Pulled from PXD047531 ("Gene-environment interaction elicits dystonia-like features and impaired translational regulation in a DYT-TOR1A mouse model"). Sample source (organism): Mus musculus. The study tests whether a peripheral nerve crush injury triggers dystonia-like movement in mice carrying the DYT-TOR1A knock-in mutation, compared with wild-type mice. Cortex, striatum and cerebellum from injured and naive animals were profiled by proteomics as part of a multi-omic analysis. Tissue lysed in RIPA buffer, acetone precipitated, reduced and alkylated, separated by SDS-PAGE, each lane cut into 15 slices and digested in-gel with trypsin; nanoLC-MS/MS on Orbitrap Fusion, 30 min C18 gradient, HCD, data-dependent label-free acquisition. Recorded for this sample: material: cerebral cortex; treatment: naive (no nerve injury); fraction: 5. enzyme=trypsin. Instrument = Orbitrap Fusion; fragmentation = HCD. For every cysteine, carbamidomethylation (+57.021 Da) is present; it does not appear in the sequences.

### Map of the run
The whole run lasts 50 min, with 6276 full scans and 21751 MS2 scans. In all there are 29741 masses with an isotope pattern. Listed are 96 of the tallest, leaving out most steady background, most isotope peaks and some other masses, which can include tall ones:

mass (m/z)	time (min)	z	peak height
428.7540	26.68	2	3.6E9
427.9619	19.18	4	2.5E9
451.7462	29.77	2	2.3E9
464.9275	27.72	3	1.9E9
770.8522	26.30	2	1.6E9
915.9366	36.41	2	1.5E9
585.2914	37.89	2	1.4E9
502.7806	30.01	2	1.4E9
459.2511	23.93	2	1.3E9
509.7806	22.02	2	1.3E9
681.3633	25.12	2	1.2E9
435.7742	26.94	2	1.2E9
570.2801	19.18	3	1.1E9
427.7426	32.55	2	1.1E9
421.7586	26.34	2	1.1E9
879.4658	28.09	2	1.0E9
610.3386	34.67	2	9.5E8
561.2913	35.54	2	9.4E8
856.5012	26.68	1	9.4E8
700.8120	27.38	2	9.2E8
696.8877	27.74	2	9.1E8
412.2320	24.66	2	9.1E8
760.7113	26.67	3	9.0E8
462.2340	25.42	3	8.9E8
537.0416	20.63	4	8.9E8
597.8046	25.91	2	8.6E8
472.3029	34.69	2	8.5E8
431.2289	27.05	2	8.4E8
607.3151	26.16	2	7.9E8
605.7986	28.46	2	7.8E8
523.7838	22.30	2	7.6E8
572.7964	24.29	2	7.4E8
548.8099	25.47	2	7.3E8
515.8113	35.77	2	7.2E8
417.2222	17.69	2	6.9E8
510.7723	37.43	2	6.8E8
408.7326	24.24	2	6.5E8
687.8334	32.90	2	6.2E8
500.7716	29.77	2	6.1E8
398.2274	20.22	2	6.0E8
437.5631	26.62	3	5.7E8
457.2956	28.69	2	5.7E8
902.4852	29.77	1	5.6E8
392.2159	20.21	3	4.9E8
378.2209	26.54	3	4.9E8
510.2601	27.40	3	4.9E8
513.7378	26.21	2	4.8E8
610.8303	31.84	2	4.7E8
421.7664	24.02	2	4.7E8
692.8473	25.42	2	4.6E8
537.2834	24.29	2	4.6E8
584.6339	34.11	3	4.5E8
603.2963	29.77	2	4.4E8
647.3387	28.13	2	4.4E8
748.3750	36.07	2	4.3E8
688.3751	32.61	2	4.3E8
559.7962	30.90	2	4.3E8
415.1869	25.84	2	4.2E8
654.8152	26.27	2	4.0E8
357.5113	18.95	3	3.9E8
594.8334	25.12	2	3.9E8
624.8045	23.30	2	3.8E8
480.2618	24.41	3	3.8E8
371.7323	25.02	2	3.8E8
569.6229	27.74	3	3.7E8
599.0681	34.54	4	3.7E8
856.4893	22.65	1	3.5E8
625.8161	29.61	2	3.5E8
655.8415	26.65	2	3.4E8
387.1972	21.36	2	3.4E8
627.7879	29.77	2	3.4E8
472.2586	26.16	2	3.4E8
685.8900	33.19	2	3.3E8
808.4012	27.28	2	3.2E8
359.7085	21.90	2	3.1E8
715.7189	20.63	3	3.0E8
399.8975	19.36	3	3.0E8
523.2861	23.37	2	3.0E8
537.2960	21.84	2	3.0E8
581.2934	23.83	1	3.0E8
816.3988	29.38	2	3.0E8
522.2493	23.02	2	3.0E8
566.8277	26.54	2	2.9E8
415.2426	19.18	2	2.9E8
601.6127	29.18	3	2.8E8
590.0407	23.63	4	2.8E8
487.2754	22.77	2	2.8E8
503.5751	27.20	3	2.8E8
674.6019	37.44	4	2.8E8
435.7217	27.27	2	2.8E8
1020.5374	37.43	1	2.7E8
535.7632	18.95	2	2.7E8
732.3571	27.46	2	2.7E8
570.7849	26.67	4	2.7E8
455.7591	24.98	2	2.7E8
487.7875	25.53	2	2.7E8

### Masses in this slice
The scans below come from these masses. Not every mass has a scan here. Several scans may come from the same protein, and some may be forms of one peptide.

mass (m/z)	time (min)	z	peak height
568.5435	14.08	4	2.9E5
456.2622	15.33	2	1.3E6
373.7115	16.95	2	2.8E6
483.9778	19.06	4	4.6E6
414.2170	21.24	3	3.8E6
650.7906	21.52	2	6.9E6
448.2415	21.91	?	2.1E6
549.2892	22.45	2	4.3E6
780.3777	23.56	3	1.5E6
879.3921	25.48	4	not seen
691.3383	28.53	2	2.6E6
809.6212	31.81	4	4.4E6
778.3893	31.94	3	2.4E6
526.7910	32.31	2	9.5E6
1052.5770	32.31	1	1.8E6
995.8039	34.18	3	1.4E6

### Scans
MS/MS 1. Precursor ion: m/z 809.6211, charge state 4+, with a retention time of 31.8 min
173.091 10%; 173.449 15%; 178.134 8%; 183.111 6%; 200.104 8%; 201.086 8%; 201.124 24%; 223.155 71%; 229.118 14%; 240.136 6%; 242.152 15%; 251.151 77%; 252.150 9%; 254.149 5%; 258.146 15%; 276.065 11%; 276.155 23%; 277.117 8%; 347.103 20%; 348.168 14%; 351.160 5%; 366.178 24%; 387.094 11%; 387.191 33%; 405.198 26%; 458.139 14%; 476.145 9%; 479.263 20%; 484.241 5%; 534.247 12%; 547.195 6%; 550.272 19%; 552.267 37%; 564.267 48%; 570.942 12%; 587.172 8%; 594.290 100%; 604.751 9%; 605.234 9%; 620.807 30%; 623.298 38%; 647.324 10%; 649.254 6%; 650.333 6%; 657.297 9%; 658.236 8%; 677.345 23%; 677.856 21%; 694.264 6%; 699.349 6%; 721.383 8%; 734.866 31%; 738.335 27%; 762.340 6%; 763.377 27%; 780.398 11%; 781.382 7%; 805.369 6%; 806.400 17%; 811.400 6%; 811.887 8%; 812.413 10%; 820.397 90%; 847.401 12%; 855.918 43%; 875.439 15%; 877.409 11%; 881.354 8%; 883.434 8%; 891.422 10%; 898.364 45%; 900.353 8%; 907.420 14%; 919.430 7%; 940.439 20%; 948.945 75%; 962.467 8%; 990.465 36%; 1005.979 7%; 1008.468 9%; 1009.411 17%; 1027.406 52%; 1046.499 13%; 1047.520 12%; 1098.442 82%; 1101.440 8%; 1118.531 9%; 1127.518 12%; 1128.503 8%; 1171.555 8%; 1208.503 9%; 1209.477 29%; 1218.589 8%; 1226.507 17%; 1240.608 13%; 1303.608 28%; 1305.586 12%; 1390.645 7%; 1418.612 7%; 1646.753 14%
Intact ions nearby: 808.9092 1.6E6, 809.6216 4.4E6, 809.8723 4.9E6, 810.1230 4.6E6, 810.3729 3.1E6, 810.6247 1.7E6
Sequence: HIDIDPNNAHILDGNAADLQAECDAFEEK
Estimated confidence: 99%
Competing matches: -
From: Glucosamine-6-phosphate deaminase 2 (Gnpda2, Q9CRC9)
Assignments:
mz,ion
173.091,internal-AE-CO
200.104,internal-QA
201.086,internal-AE
201.124,internal-ID-CO
223.155,a2
229.118,internal-ID
240.136,b4++
242.152,internal-LQ
251.151,b2
258.146,y2-H2O
276.065,internal-CD
276.155,y2
277.117,internal-FE
347.103,internal-CDA
348.168,b3-H2O
366.178,b3
387.191,y3-H2O
405.198,y3
476.145,internal-AECD
479.263,b4
534.247,internal-PNNAH
552.267,y4
564.267,b10++
570.942,b16+++
594.290,b5
604.751,y10-H2O++
605.234,y10-NH3++
620.807,b11++
623.298,y5
647.324,internal-PNNAHI
677.345,b12++
734.866,b13++
738.335,y6
763.377,b14++
811.400,b15-H2O++
811.887,b15-NH3++
820.397,b15++
847.401,b16-NH3++
855.918,b16++
898.364,y7
919.430,b8
940.439,b18-NH3++
948.945,b18++
962.467,a9
990.465,b9
1027.406,y8
1098.442,y9
1127.518,b10
1208.503,y10-H2O
1209.477,y10-NH3
1226.507,y10
1240.608,b11

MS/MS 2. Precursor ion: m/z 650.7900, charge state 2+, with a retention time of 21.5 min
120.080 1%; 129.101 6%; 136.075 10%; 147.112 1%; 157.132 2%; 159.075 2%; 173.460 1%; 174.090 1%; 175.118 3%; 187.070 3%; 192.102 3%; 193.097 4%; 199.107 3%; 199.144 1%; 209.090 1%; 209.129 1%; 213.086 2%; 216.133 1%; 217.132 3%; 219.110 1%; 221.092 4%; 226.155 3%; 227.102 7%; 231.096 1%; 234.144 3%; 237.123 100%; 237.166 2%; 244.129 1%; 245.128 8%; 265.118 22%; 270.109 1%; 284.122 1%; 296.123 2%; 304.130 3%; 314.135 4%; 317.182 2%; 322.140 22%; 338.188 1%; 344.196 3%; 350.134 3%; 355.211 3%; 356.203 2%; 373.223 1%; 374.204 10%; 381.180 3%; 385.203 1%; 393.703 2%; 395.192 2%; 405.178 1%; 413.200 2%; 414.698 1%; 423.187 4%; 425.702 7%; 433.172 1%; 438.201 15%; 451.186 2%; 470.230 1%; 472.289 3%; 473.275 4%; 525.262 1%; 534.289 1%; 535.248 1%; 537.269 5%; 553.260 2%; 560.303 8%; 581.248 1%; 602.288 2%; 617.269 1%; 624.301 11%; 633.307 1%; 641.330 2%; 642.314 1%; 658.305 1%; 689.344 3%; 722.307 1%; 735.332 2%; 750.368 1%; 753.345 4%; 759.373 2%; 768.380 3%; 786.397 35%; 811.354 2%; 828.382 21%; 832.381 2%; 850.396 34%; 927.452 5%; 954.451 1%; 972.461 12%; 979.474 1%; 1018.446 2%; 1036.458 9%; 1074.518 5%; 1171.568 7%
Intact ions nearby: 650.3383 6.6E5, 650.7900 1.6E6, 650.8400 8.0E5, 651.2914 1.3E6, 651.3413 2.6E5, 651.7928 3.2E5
Sequence: TYGEPESVGM(ox)SK
Estimated confidence: 99%
Competing matches: -
From: Emerin (Emd, O08579)
Assignments:
mz,ion
129.101,y1-H2O
136.075,immonium Y
147.112,y1
159.075,internal-GE-CO
187.070,internal-GE
193.097,internal-YG-CO
199.107,internal-EP-CO
209.090,internal-EP-H2O
216.133,y2-H2O
221.092,internal-YG
227.102,internal-EP
234.144,y2
237.123,a2
244.129,internal-SVG
265.118,b2
284.122,internal-GEP
296.123,internal-PES-H2O
304.130,b3-H2O
314.135,internal-PES
317.182,y3-CH4SO
322.140,b3
350.134,internal-YGE
374.204,y4-CH4SO
381.180,y3
393.703,y8-CH4SO++
413.200,internal-PESV
423.187,a4
425.702,y8++
433.172,b4-H2O
438.201,y4
451.186,b4
473.275,y5-CH4SO
537.269,y5
560.303,y6-CH4SO
624.301,y6
689.344,y7-CH4SO
735.332,y7-H2O
753.345,y7
786.397,y8-CH4SO
832.381,y8-H2O
850.396,y8
972.461,y10-CH4SO
1018.446,y10-H2O
1036.458,y10

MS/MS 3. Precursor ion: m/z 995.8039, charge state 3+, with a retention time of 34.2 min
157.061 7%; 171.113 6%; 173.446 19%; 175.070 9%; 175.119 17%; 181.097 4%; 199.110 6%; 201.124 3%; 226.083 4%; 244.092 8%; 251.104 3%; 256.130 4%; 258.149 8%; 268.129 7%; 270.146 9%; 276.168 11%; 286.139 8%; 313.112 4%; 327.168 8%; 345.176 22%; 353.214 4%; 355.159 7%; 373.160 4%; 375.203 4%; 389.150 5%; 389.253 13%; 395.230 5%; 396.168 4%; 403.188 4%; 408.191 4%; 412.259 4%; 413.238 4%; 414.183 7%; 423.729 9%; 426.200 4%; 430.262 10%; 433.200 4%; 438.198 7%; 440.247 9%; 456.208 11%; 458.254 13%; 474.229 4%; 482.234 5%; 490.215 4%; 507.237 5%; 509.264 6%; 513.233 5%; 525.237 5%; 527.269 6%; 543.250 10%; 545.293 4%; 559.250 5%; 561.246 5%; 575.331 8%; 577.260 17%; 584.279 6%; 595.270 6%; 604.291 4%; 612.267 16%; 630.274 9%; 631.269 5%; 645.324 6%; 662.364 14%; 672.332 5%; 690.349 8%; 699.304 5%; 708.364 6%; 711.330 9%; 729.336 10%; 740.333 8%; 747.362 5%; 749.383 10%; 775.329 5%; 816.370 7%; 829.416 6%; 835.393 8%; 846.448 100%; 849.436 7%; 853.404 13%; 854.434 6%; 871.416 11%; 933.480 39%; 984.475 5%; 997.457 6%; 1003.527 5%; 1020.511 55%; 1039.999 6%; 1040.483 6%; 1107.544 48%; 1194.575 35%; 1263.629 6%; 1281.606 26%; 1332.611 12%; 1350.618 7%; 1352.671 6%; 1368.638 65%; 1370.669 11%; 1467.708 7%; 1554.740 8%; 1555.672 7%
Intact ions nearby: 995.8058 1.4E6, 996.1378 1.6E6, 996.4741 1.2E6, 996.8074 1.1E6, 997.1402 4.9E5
Sequence: SSLGLSYYPTSSTSSVSSSSSSPSSWLTR
Estimated confidence: 99%
Competing matches: -
From: Emerin (Emd, O08579)
Assignments:
mz,ion
157.061,b2-H2O
171.113,internal-LG
175.070,b2
175.119,y1
181.097,internal-PT-H2O
199.110,internal-PT
201.124,internal-SL
251.104,internal-SY
268.129,internal-PTS-H2O
270.146,b3-H2O
276.168,y2
286.139,internal-PTS
327.168,b4-H2O
345.176,b4
375.203,y6++
389.253,y3
423.729,y7++
440.247,b5-H2O
525.237,internal-YYPT
545.293,b6
575.331,y4
662.364,y5
672.332,internal-PSSWLT
690.349,b7-H2O
708.364,b7
829.416,y7-NH3
846.448,y7
853.404,b8-H2O
871.416,b8
933.480,y8
1020.511,y9
1107.544,y10
1194.575,y11
1281.606,y12
1350.618,y13-H2O
1368.638,y13
1467.708,y14
1554.740,y15

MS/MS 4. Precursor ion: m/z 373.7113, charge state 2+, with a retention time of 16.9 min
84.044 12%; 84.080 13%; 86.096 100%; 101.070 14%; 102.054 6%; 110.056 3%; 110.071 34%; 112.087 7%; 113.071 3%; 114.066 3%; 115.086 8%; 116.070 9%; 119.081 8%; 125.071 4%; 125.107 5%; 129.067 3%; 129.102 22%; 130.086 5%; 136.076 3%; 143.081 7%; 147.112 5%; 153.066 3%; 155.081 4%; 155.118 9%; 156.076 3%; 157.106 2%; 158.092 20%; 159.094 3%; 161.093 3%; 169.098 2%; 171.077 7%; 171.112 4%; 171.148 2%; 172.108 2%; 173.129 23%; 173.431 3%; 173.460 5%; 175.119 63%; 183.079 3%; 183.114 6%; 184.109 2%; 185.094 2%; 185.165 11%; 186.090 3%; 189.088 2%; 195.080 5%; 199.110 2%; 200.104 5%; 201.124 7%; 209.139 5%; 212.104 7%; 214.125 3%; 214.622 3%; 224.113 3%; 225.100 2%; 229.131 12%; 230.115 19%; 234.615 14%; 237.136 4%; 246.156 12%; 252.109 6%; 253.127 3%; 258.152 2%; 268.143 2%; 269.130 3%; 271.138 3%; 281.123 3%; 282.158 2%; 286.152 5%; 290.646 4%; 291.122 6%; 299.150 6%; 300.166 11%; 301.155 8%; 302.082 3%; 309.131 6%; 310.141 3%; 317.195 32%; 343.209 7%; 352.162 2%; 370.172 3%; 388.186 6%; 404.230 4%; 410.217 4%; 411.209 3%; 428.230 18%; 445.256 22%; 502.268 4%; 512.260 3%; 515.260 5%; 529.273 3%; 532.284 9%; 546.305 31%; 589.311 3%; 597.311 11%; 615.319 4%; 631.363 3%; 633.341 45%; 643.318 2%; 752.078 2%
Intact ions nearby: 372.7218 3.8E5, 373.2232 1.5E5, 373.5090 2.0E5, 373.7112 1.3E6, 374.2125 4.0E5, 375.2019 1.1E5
Sequence: LSTQAAR
Estimated confidence: 99%
Competing matches: -
From: LysM and putative peptidoglycan-binding domain-containing protein 2 (Lysmd2, Q9D7V2)
Assignments:
mz,ion
84.044,immonium Q-NH3
86.096,immonium L/I
101.070,immonium Q
112.087,immonium R-NH3
115.086,internal-AA-CO
143.081,internal-AA
158.092,y1-NH3
159.094,y1-NH3 13C
161.093,internal-ST-CO
171.077,internal-ST-H2O
172.108,internal-QA-CO
173.129,a2
175.119,y1
183.114,b2-H2O
189.088,internal-ST
200.104,internal-QA
201.124,b2
212.104,internal-TQ-H2O
229.131,y2-NH3
230.115,internal-TQ
246.156,y2
300.166,y3-NH3
301.155,internal-TQA
317.195,y3
388.186,internal-STQA
428.230,y4-NH3
445.256,y4
529.273,y5-NH3
546.305,y5
615.319,y6-H2O
633.341,y6

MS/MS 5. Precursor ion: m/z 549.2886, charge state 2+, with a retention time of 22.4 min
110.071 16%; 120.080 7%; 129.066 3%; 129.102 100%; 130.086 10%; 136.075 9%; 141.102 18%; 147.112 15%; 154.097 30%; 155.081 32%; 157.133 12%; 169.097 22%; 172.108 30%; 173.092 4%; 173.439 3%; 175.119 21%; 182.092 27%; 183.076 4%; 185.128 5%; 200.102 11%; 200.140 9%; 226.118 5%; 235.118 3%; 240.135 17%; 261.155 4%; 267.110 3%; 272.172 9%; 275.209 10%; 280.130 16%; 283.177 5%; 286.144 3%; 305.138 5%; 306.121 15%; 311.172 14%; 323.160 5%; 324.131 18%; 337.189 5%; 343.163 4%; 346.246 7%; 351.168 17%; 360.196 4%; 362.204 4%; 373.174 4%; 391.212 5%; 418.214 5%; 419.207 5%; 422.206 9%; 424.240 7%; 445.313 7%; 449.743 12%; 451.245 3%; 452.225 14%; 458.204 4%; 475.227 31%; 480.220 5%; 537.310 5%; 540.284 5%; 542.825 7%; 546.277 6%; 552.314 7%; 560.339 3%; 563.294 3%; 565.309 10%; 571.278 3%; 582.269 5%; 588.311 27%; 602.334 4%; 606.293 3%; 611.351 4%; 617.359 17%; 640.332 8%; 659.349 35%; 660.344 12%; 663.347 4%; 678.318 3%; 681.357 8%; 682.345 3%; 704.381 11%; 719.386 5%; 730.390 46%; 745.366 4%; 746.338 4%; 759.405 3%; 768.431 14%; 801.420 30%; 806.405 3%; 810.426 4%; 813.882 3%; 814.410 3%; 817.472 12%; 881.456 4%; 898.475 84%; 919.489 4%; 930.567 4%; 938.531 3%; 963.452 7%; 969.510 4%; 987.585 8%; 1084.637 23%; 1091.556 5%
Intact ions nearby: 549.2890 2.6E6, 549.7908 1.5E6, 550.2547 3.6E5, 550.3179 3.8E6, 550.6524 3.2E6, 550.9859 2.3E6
Sequence: QAPAAALGQDR
Estimated confidence: 99%
Competing matches: -
From: Emerin (Emd, O08579)
Assignments:
mz,ion
172.108,a2
175.119,y1
182.092,b2-H2O
183.076,b2-NH3
200.102,b2
240.135,internal-APA
280.130,b3-NH3
286.144,y5-NH3++
311.172,internal-APAA
351.168,b4-NH3
422.206,b5-NH3
449.743,y9++
458.204,y4-NH3
475.227,y4
540.284,precursor-H2O++
571.278,y5-NH3
588.311,y5
659.349,y6
663.347,b8-NH3
730.390,y7
801.420,y8
881.456,y9-NH3
898.475,y9
969.510,y10

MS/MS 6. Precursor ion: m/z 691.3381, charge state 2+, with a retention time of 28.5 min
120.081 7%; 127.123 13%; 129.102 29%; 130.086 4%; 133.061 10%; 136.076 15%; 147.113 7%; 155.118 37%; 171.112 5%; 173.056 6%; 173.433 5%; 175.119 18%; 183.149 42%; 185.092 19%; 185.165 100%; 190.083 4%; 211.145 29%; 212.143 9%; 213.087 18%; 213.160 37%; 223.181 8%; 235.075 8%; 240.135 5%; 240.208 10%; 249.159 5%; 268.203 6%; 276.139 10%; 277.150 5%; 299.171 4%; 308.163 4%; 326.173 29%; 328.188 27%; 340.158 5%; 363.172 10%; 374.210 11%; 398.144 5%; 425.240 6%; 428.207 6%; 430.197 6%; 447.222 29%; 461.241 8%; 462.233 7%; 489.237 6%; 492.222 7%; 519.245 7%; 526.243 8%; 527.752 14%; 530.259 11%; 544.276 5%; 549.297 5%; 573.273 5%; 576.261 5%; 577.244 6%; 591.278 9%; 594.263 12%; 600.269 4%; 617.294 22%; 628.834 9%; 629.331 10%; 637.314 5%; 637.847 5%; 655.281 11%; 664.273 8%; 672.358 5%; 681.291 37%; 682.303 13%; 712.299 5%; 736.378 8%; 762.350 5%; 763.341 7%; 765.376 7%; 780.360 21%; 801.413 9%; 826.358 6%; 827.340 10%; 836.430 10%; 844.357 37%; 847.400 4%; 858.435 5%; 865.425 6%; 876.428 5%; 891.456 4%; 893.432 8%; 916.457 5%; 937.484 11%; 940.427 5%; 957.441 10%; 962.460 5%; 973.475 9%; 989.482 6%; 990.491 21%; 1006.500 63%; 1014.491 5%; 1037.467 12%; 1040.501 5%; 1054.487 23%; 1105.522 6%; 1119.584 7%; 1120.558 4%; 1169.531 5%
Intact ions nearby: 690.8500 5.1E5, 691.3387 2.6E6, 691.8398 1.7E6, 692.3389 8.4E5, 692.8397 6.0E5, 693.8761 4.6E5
Sequence: LVDPLYSM(ox)KEGN
Estimated confidence: 99%
Competing matches: -
From: Glucosamine-6-phosphate deaminase 2 (Gnpda2, Q9CRC9)
Assignments:
mz,ion
133.061,y1
136.076,immonium Y
173.056,y2-NH3
185.165,a2
190.083,y2
213.160,b2
326.173,internal-DPL
328.188,b3
363.172,internal-SM(ox)K
374.210,internal-PLY
425.240,b4
430.197,y4-NH3
447.222,y4
461.241,internal-PLYS
489.237,internal-DPLY
527.752,y9++
530.259,y5-CH4SO
576.261,y10-H2O++
594.263,y5
617.294,y6-CH4SO
664.273,y6-NH3
681.291,y6
736.378,internal-PLYSM(ox)K
780.360,y7-CH4SO
827.340,y7-NH3
844.357,y7
940.427,y8-NH3
957.441,y8
990.491,y9-CH4SO
1037.467,y9-NH3
1054.487,y9
1105.522,y10-CH4SO
1169.531,y10

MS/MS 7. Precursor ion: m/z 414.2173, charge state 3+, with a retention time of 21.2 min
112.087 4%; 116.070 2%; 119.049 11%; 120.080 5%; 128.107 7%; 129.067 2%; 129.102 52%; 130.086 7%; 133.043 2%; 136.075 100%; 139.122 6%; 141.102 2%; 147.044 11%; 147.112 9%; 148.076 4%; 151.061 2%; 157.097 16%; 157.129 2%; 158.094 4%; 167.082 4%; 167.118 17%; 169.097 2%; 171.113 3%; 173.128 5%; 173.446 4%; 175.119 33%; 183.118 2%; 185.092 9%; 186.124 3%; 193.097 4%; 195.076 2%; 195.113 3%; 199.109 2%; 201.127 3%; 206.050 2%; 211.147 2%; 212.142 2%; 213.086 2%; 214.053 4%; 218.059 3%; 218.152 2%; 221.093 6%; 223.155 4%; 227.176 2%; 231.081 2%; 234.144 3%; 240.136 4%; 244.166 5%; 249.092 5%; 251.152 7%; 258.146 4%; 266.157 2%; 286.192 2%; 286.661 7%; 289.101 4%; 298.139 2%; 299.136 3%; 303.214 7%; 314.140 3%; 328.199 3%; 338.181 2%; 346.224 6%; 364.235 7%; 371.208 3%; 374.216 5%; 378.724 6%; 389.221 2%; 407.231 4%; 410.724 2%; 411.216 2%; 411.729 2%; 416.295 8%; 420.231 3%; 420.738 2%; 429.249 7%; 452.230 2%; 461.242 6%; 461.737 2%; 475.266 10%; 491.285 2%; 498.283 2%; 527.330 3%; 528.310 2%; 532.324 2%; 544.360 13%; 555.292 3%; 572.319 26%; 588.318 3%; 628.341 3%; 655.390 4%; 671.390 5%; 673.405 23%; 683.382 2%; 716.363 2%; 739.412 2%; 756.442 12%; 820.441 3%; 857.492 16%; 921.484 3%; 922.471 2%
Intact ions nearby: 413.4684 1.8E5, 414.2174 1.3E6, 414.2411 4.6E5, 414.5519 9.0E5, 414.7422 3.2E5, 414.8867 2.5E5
Sequence: YGVTM(ox)EQIKR
Estimated confidence: 99%
Competing matches: -
From: LysM and putative peptidoglycan-binding domain-containing protein 2 (Lysmd2, Q9D7V2) (or a close relative)
Assignments:
mz,ion
112.087,immonium R-NH3
136.075,immonium Y
158.094,y1-NH3
175.119,y1
193.097,a2
221.093,b2
240.136,internal-GVT-H2O
258.146,internal-GVT
286.192,y2-NH3
303.214,y2
328.199,y5-H2O++
378.724,y6-CH4SO++
410.724,y6++
416.295,y3
429.249,y7-CH4SO++
461.242,y7++
527.330,y4-NH3
544.360,y4
655.390,y5-H2O
673.405,y5
756.442,y6-CH4SO
820.441,y6
921.484,y7

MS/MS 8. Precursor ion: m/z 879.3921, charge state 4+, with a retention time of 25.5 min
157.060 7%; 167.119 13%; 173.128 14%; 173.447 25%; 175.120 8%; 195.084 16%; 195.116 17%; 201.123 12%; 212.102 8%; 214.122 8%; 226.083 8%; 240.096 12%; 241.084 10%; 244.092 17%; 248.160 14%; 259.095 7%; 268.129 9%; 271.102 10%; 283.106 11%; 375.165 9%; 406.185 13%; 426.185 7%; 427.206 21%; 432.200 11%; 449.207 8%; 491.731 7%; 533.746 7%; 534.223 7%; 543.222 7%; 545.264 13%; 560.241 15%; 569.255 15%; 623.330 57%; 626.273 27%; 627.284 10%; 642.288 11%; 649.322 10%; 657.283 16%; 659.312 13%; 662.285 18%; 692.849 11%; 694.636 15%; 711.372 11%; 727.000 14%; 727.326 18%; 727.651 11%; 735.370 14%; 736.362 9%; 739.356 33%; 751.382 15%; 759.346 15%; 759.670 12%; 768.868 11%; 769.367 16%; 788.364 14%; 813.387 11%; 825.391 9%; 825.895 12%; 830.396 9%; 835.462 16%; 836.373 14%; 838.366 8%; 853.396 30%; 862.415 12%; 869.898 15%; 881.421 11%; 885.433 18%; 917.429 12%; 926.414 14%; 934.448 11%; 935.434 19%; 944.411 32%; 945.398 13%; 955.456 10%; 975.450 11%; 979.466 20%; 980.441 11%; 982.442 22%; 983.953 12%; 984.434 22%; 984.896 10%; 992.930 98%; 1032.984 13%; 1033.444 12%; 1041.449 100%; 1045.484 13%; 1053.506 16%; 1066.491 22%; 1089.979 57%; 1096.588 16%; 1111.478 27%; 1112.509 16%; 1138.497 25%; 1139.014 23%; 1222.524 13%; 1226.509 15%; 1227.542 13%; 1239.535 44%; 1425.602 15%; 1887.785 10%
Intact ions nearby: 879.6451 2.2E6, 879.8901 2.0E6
Sequence: GHPNYGLNEEQPPPPPYSDQACGEEQPVRHD
Estimated confidence: 99%
Competing matches: -
From: RIKEN cDNA 2410002F23 gene (2410002F23Rik, Q3TE80)
Assignments:
mz,ion
195.084,b2
212.102,internal-PN
226.083,internal-NE-H2O
241.084,internal-EE-H2O
244.092,internal-NE
259.095,internal-EE
271.102,y2
375.165,internal-PNY
406.185,b4
427.206,y3
432.200,y7-NH3++
491.731,b9++
533.746,y9++
543.222,y14+++
569.255,b5
623.330,y5
626.273,b6
659.312,internal-PNYGLN
662.285,y17+++
694.636,y18+++
727.000,y19+++
739.356,b7
751.382,y6
759.346,y20+++
836.373,b8-NH3
853.396,b8
862.415,y7-H2O
935.434,b17-H2O++
944.411,y16++
982.442,b9
992.930,y17++
1041.449,y18++
1045.484,b19++
1066.491,y9
1089.979,y19++
1111.478,b10
1138.497,y20++
1222.524,b11-NH3
1226.509,y10
1239.535,b11
1425.602,y12
1887.785,y16

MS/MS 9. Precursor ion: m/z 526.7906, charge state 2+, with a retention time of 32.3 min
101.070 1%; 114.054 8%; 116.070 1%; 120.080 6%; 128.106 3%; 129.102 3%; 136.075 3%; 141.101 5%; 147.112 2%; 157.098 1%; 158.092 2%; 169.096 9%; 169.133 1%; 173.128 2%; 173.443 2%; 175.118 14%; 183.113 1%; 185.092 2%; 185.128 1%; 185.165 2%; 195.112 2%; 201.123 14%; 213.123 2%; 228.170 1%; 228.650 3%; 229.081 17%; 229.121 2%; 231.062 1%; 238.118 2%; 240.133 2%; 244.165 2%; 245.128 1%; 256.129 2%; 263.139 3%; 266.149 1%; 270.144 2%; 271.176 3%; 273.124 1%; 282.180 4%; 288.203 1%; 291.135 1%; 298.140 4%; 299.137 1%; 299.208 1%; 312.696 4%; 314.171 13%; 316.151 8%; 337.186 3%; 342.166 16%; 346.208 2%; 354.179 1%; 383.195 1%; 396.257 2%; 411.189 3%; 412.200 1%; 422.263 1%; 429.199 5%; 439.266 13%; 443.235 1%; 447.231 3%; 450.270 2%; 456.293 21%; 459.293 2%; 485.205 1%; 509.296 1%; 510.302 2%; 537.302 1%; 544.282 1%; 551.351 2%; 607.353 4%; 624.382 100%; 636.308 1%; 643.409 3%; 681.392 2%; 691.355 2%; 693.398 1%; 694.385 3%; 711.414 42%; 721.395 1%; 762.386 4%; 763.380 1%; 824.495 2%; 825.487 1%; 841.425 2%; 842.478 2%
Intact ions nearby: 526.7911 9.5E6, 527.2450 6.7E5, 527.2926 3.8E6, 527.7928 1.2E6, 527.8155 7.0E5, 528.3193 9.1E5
Sequence: (ac)-ADLSPAPALR
Estimated confidence: 99%
Competing matches: -
From: LysM and putative peptidoglycan-binding domain-containing protein 2 (Lysmd2, Q9D7V2)
Assignments:
mz,ion
114.054,b1
141.101,internal-PA-CO
157.098,internal-SP-CO
158.092,y1-NH3
169.096,internal-PA
173.128,internal-LS-CO
175.118,y1
183.113,internal-LS-H2O
185.092,internal-SP
185.128,internal-AL
201.123,internal-LS
229.081,b2
238.118,internal-SPA-H2O
240.133,internal-APA
256.129,internal-SPA
266.149,internal-PAP
271.176,y2-NH3
282.180,internal-PAL
288.203,y2
298.140,internal-DLS-H2O
312.696,y6++
314.171,a3
316.151,internal-DLS
337.186,internal-PAPA
342.166,b3
411.189,b4-H2O
429.199,b4
439.266,y4-NH3
450.270,internal-PAPAL
456.293,y4
510.302,y5-NH3
607.353,y6-NH3
624.382,y6
693.398,y7-H2O
694.385,y7-NH3
711.414,y7
824.495,y8

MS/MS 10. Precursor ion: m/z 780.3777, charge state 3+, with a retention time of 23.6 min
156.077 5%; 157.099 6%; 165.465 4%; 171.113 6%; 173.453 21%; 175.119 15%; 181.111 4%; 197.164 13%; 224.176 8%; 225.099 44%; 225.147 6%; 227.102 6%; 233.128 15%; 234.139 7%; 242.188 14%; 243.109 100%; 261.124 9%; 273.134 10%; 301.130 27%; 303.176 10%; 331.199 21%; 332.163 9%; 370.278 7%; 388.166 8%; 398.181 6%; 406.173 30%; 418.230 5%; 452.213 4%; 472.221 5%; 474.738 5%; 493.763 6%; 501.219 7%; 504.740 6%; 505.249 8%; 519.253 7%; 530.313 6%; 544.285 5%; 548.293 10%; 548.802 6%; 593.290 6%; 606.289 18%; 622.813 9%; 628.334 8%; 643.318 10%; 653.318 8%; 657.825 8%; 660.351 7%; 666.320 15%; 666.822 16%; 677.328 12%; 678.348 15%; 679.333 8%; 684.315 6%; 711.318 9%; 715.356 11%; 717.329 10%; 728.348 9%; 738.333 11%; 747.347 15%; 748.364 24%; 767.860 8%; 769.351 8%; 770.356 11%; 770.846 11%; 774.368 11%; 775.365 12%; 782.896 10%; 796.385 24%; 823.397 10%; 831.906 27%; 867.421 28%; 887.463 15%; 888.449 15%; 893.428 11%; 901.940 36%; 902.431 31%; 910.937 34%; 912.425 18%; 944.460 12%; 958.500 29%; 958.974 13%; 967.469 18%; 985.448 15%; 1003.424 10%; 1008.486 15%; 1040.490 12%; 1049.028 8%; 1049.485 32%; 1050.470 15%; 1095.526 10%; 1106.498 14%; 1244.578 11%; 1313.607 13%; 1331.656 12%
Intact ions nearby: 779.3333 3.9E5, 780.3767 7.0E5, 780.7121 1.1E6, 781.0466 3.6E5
Sequence: KLKEESRDEESPYAASLYHS
Estimated confidence: 99%
Competing matches: -
From: LysM and putative peptidoglycan-binding domain-containing protein 2 (Lysmd2, Q9D7V2)
Assignments:
mz,ion
224.176,b2-H2O
225.099,y2-H2O
233.128,internal-PY-CO
242.188,b2
243.109,y2
261.124,internal-PY
273.134,internal-YH-CO
301.130,internal-YH
332.163,internal-PYA
370.278,b3
388.166,y3-H2O
406.173,y3
493.763,b8++
504.740,y9++
519.253,y4
606.289,y5
622.813,b10++
657.825,b11-NH3++
666.320,b11++
666.822,b11++ 13C
677.328,y6
748.364,y7
774.368,precursor-H2O+++
796.385,b13++
823.397,b14-NH3++
831.906,b14++
867.421,b15++
893.428,y8-H2O
901.940,b16-H2O++
902.431,b16-NH3++
910.937,b16++
958.974,b17-NH3++
967.469,b17++
1008.486,y9
1040.490,b18-NH3++
1049.028,b18++
1049.485,y18++
1095.526,y10
1313.607,b11-H2O
1331.656,b11

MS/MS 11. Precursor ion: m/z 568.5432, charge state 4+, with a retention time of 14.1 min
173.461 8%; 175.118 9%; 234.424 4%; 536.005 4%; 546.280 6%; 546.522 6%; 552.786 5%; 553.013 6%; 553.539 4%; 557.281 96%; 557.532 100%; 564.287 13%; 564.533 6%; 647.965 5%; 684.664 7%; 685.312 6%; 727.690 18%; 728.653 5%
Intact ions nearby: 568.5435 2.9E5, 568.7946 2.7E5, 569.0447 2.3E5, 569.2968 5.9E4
Sequence: no reliable match

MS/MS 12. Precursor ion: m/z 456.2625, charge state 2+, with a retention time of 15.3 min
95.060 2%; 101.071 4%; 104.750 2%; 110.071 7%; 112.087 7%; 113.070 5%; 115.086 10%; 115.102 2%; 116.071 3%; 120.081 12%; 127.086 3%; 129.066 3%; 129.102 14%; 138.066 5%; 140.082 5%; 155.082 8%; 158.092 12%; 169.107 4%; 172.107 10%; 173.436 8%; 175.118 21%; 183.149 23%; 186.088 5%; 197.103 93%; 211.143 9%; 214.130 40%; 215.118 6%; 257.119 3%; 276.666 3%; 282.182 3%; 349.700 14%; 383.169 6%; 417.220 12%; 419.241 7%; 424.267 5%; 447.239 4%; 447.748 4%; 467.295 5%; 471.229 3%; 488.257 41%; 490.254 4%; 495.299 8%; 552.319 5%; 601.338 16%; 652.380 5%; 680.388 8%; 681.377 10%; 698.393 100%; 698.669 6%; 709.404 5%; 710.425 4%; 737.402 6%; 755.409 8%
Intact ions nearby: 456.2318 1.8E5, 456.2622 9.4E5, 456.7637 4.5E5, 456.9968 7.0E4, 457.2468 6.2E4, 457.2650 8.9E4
Sequence: GRPIAGQGR
Estimated confidence: 99%
Competing matches: -
From: Copper chaperone for superoxide dismutase (Ccs, Q9WU84)
Assignments:
mz,ion
101.071,immonium Q
112.087,immonium R-NH3
129.066,internal-AG
158.092,y1-NH3
175.118,y1
183.149,internal-PI-CO
186.088,internal-GQ
197.103,b2-NH3
211.143,internal-PI
214.130,b2
215.118,y2-NH3
276.666,b6++
282.182,internal-PIA
349.700,y7++
417.220,y4
419.241,y8-NH3++
424.267,b4
447.748,precursor-NH3++
471.229,y5-NH3
488.257,y5
495.299,b5
552.319,b6
601.338,y6
680.388,b7
698.393,y7
709.404,a8
737.402,b8

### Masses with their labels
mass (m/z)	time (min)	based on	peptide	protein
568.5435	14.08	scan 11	unassigned	-
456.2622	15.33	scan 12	GRPIAGQGR	Ccs
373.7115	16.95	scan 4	LSTQAAR	Lysmd2
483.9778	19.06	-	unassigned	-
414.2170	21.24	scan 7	YGVTM(ox)EQIKR	Lysmd2 (or a close relative)
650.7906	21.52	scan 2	TYGEPESVGM(ox)SK	Emd
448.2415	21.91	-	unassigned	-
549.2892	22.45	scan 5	QAPAAALGQDR	Emd
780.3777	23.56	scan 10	KLKEESRDEESPYAASLYHS	Lysmd2
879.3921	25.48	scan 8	GHPNYGLNEEQPPPPPYSDQACGEEQPVRHD	RIKEN cDNA 2410002F23 gene (Q3TE80)
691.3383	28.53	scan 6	LVDPLYSM(ox)KEGN	Gnpda2
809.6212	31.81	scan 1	HIDIDPNNAHILDGNAADLQAECDAFEEK	Gnpda2
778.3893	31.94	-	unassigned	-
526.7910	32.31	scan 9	(ac)-ADLSPAPALR	Lysmd2
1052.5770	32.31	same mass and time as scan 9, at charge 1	(ac)-ADLSPAPALR	Lysmd2
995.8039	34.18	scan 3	SSLGLSYYPTSSTSSVSSSSSSPSSWLTR	Emd

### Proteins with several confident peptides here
- Scans 1 and 6: 2 peptides of Glucosamine-6-phosphate deaminase 2 (Gnpda2, Q9CRC9). These scans cover residues 96-124 and 265-276 of its 276 residues.
- Scans 2, 3 and 5: 3 peptides of Emerin (Emd, O08579). These scans cover residues 105-116, 176-204 and 212-222 of its 259 residues.
- Scans 4, 7, 9 and 10: 4 peptides of LysM and putative peptidoglycan-binding domain-containing protein 2 (Lysmd2, Q9D7V2). These scans cover residues 2-11, 88-97 and 189-215 of its 215 residues. 1 of the peptides could also come from a close relative.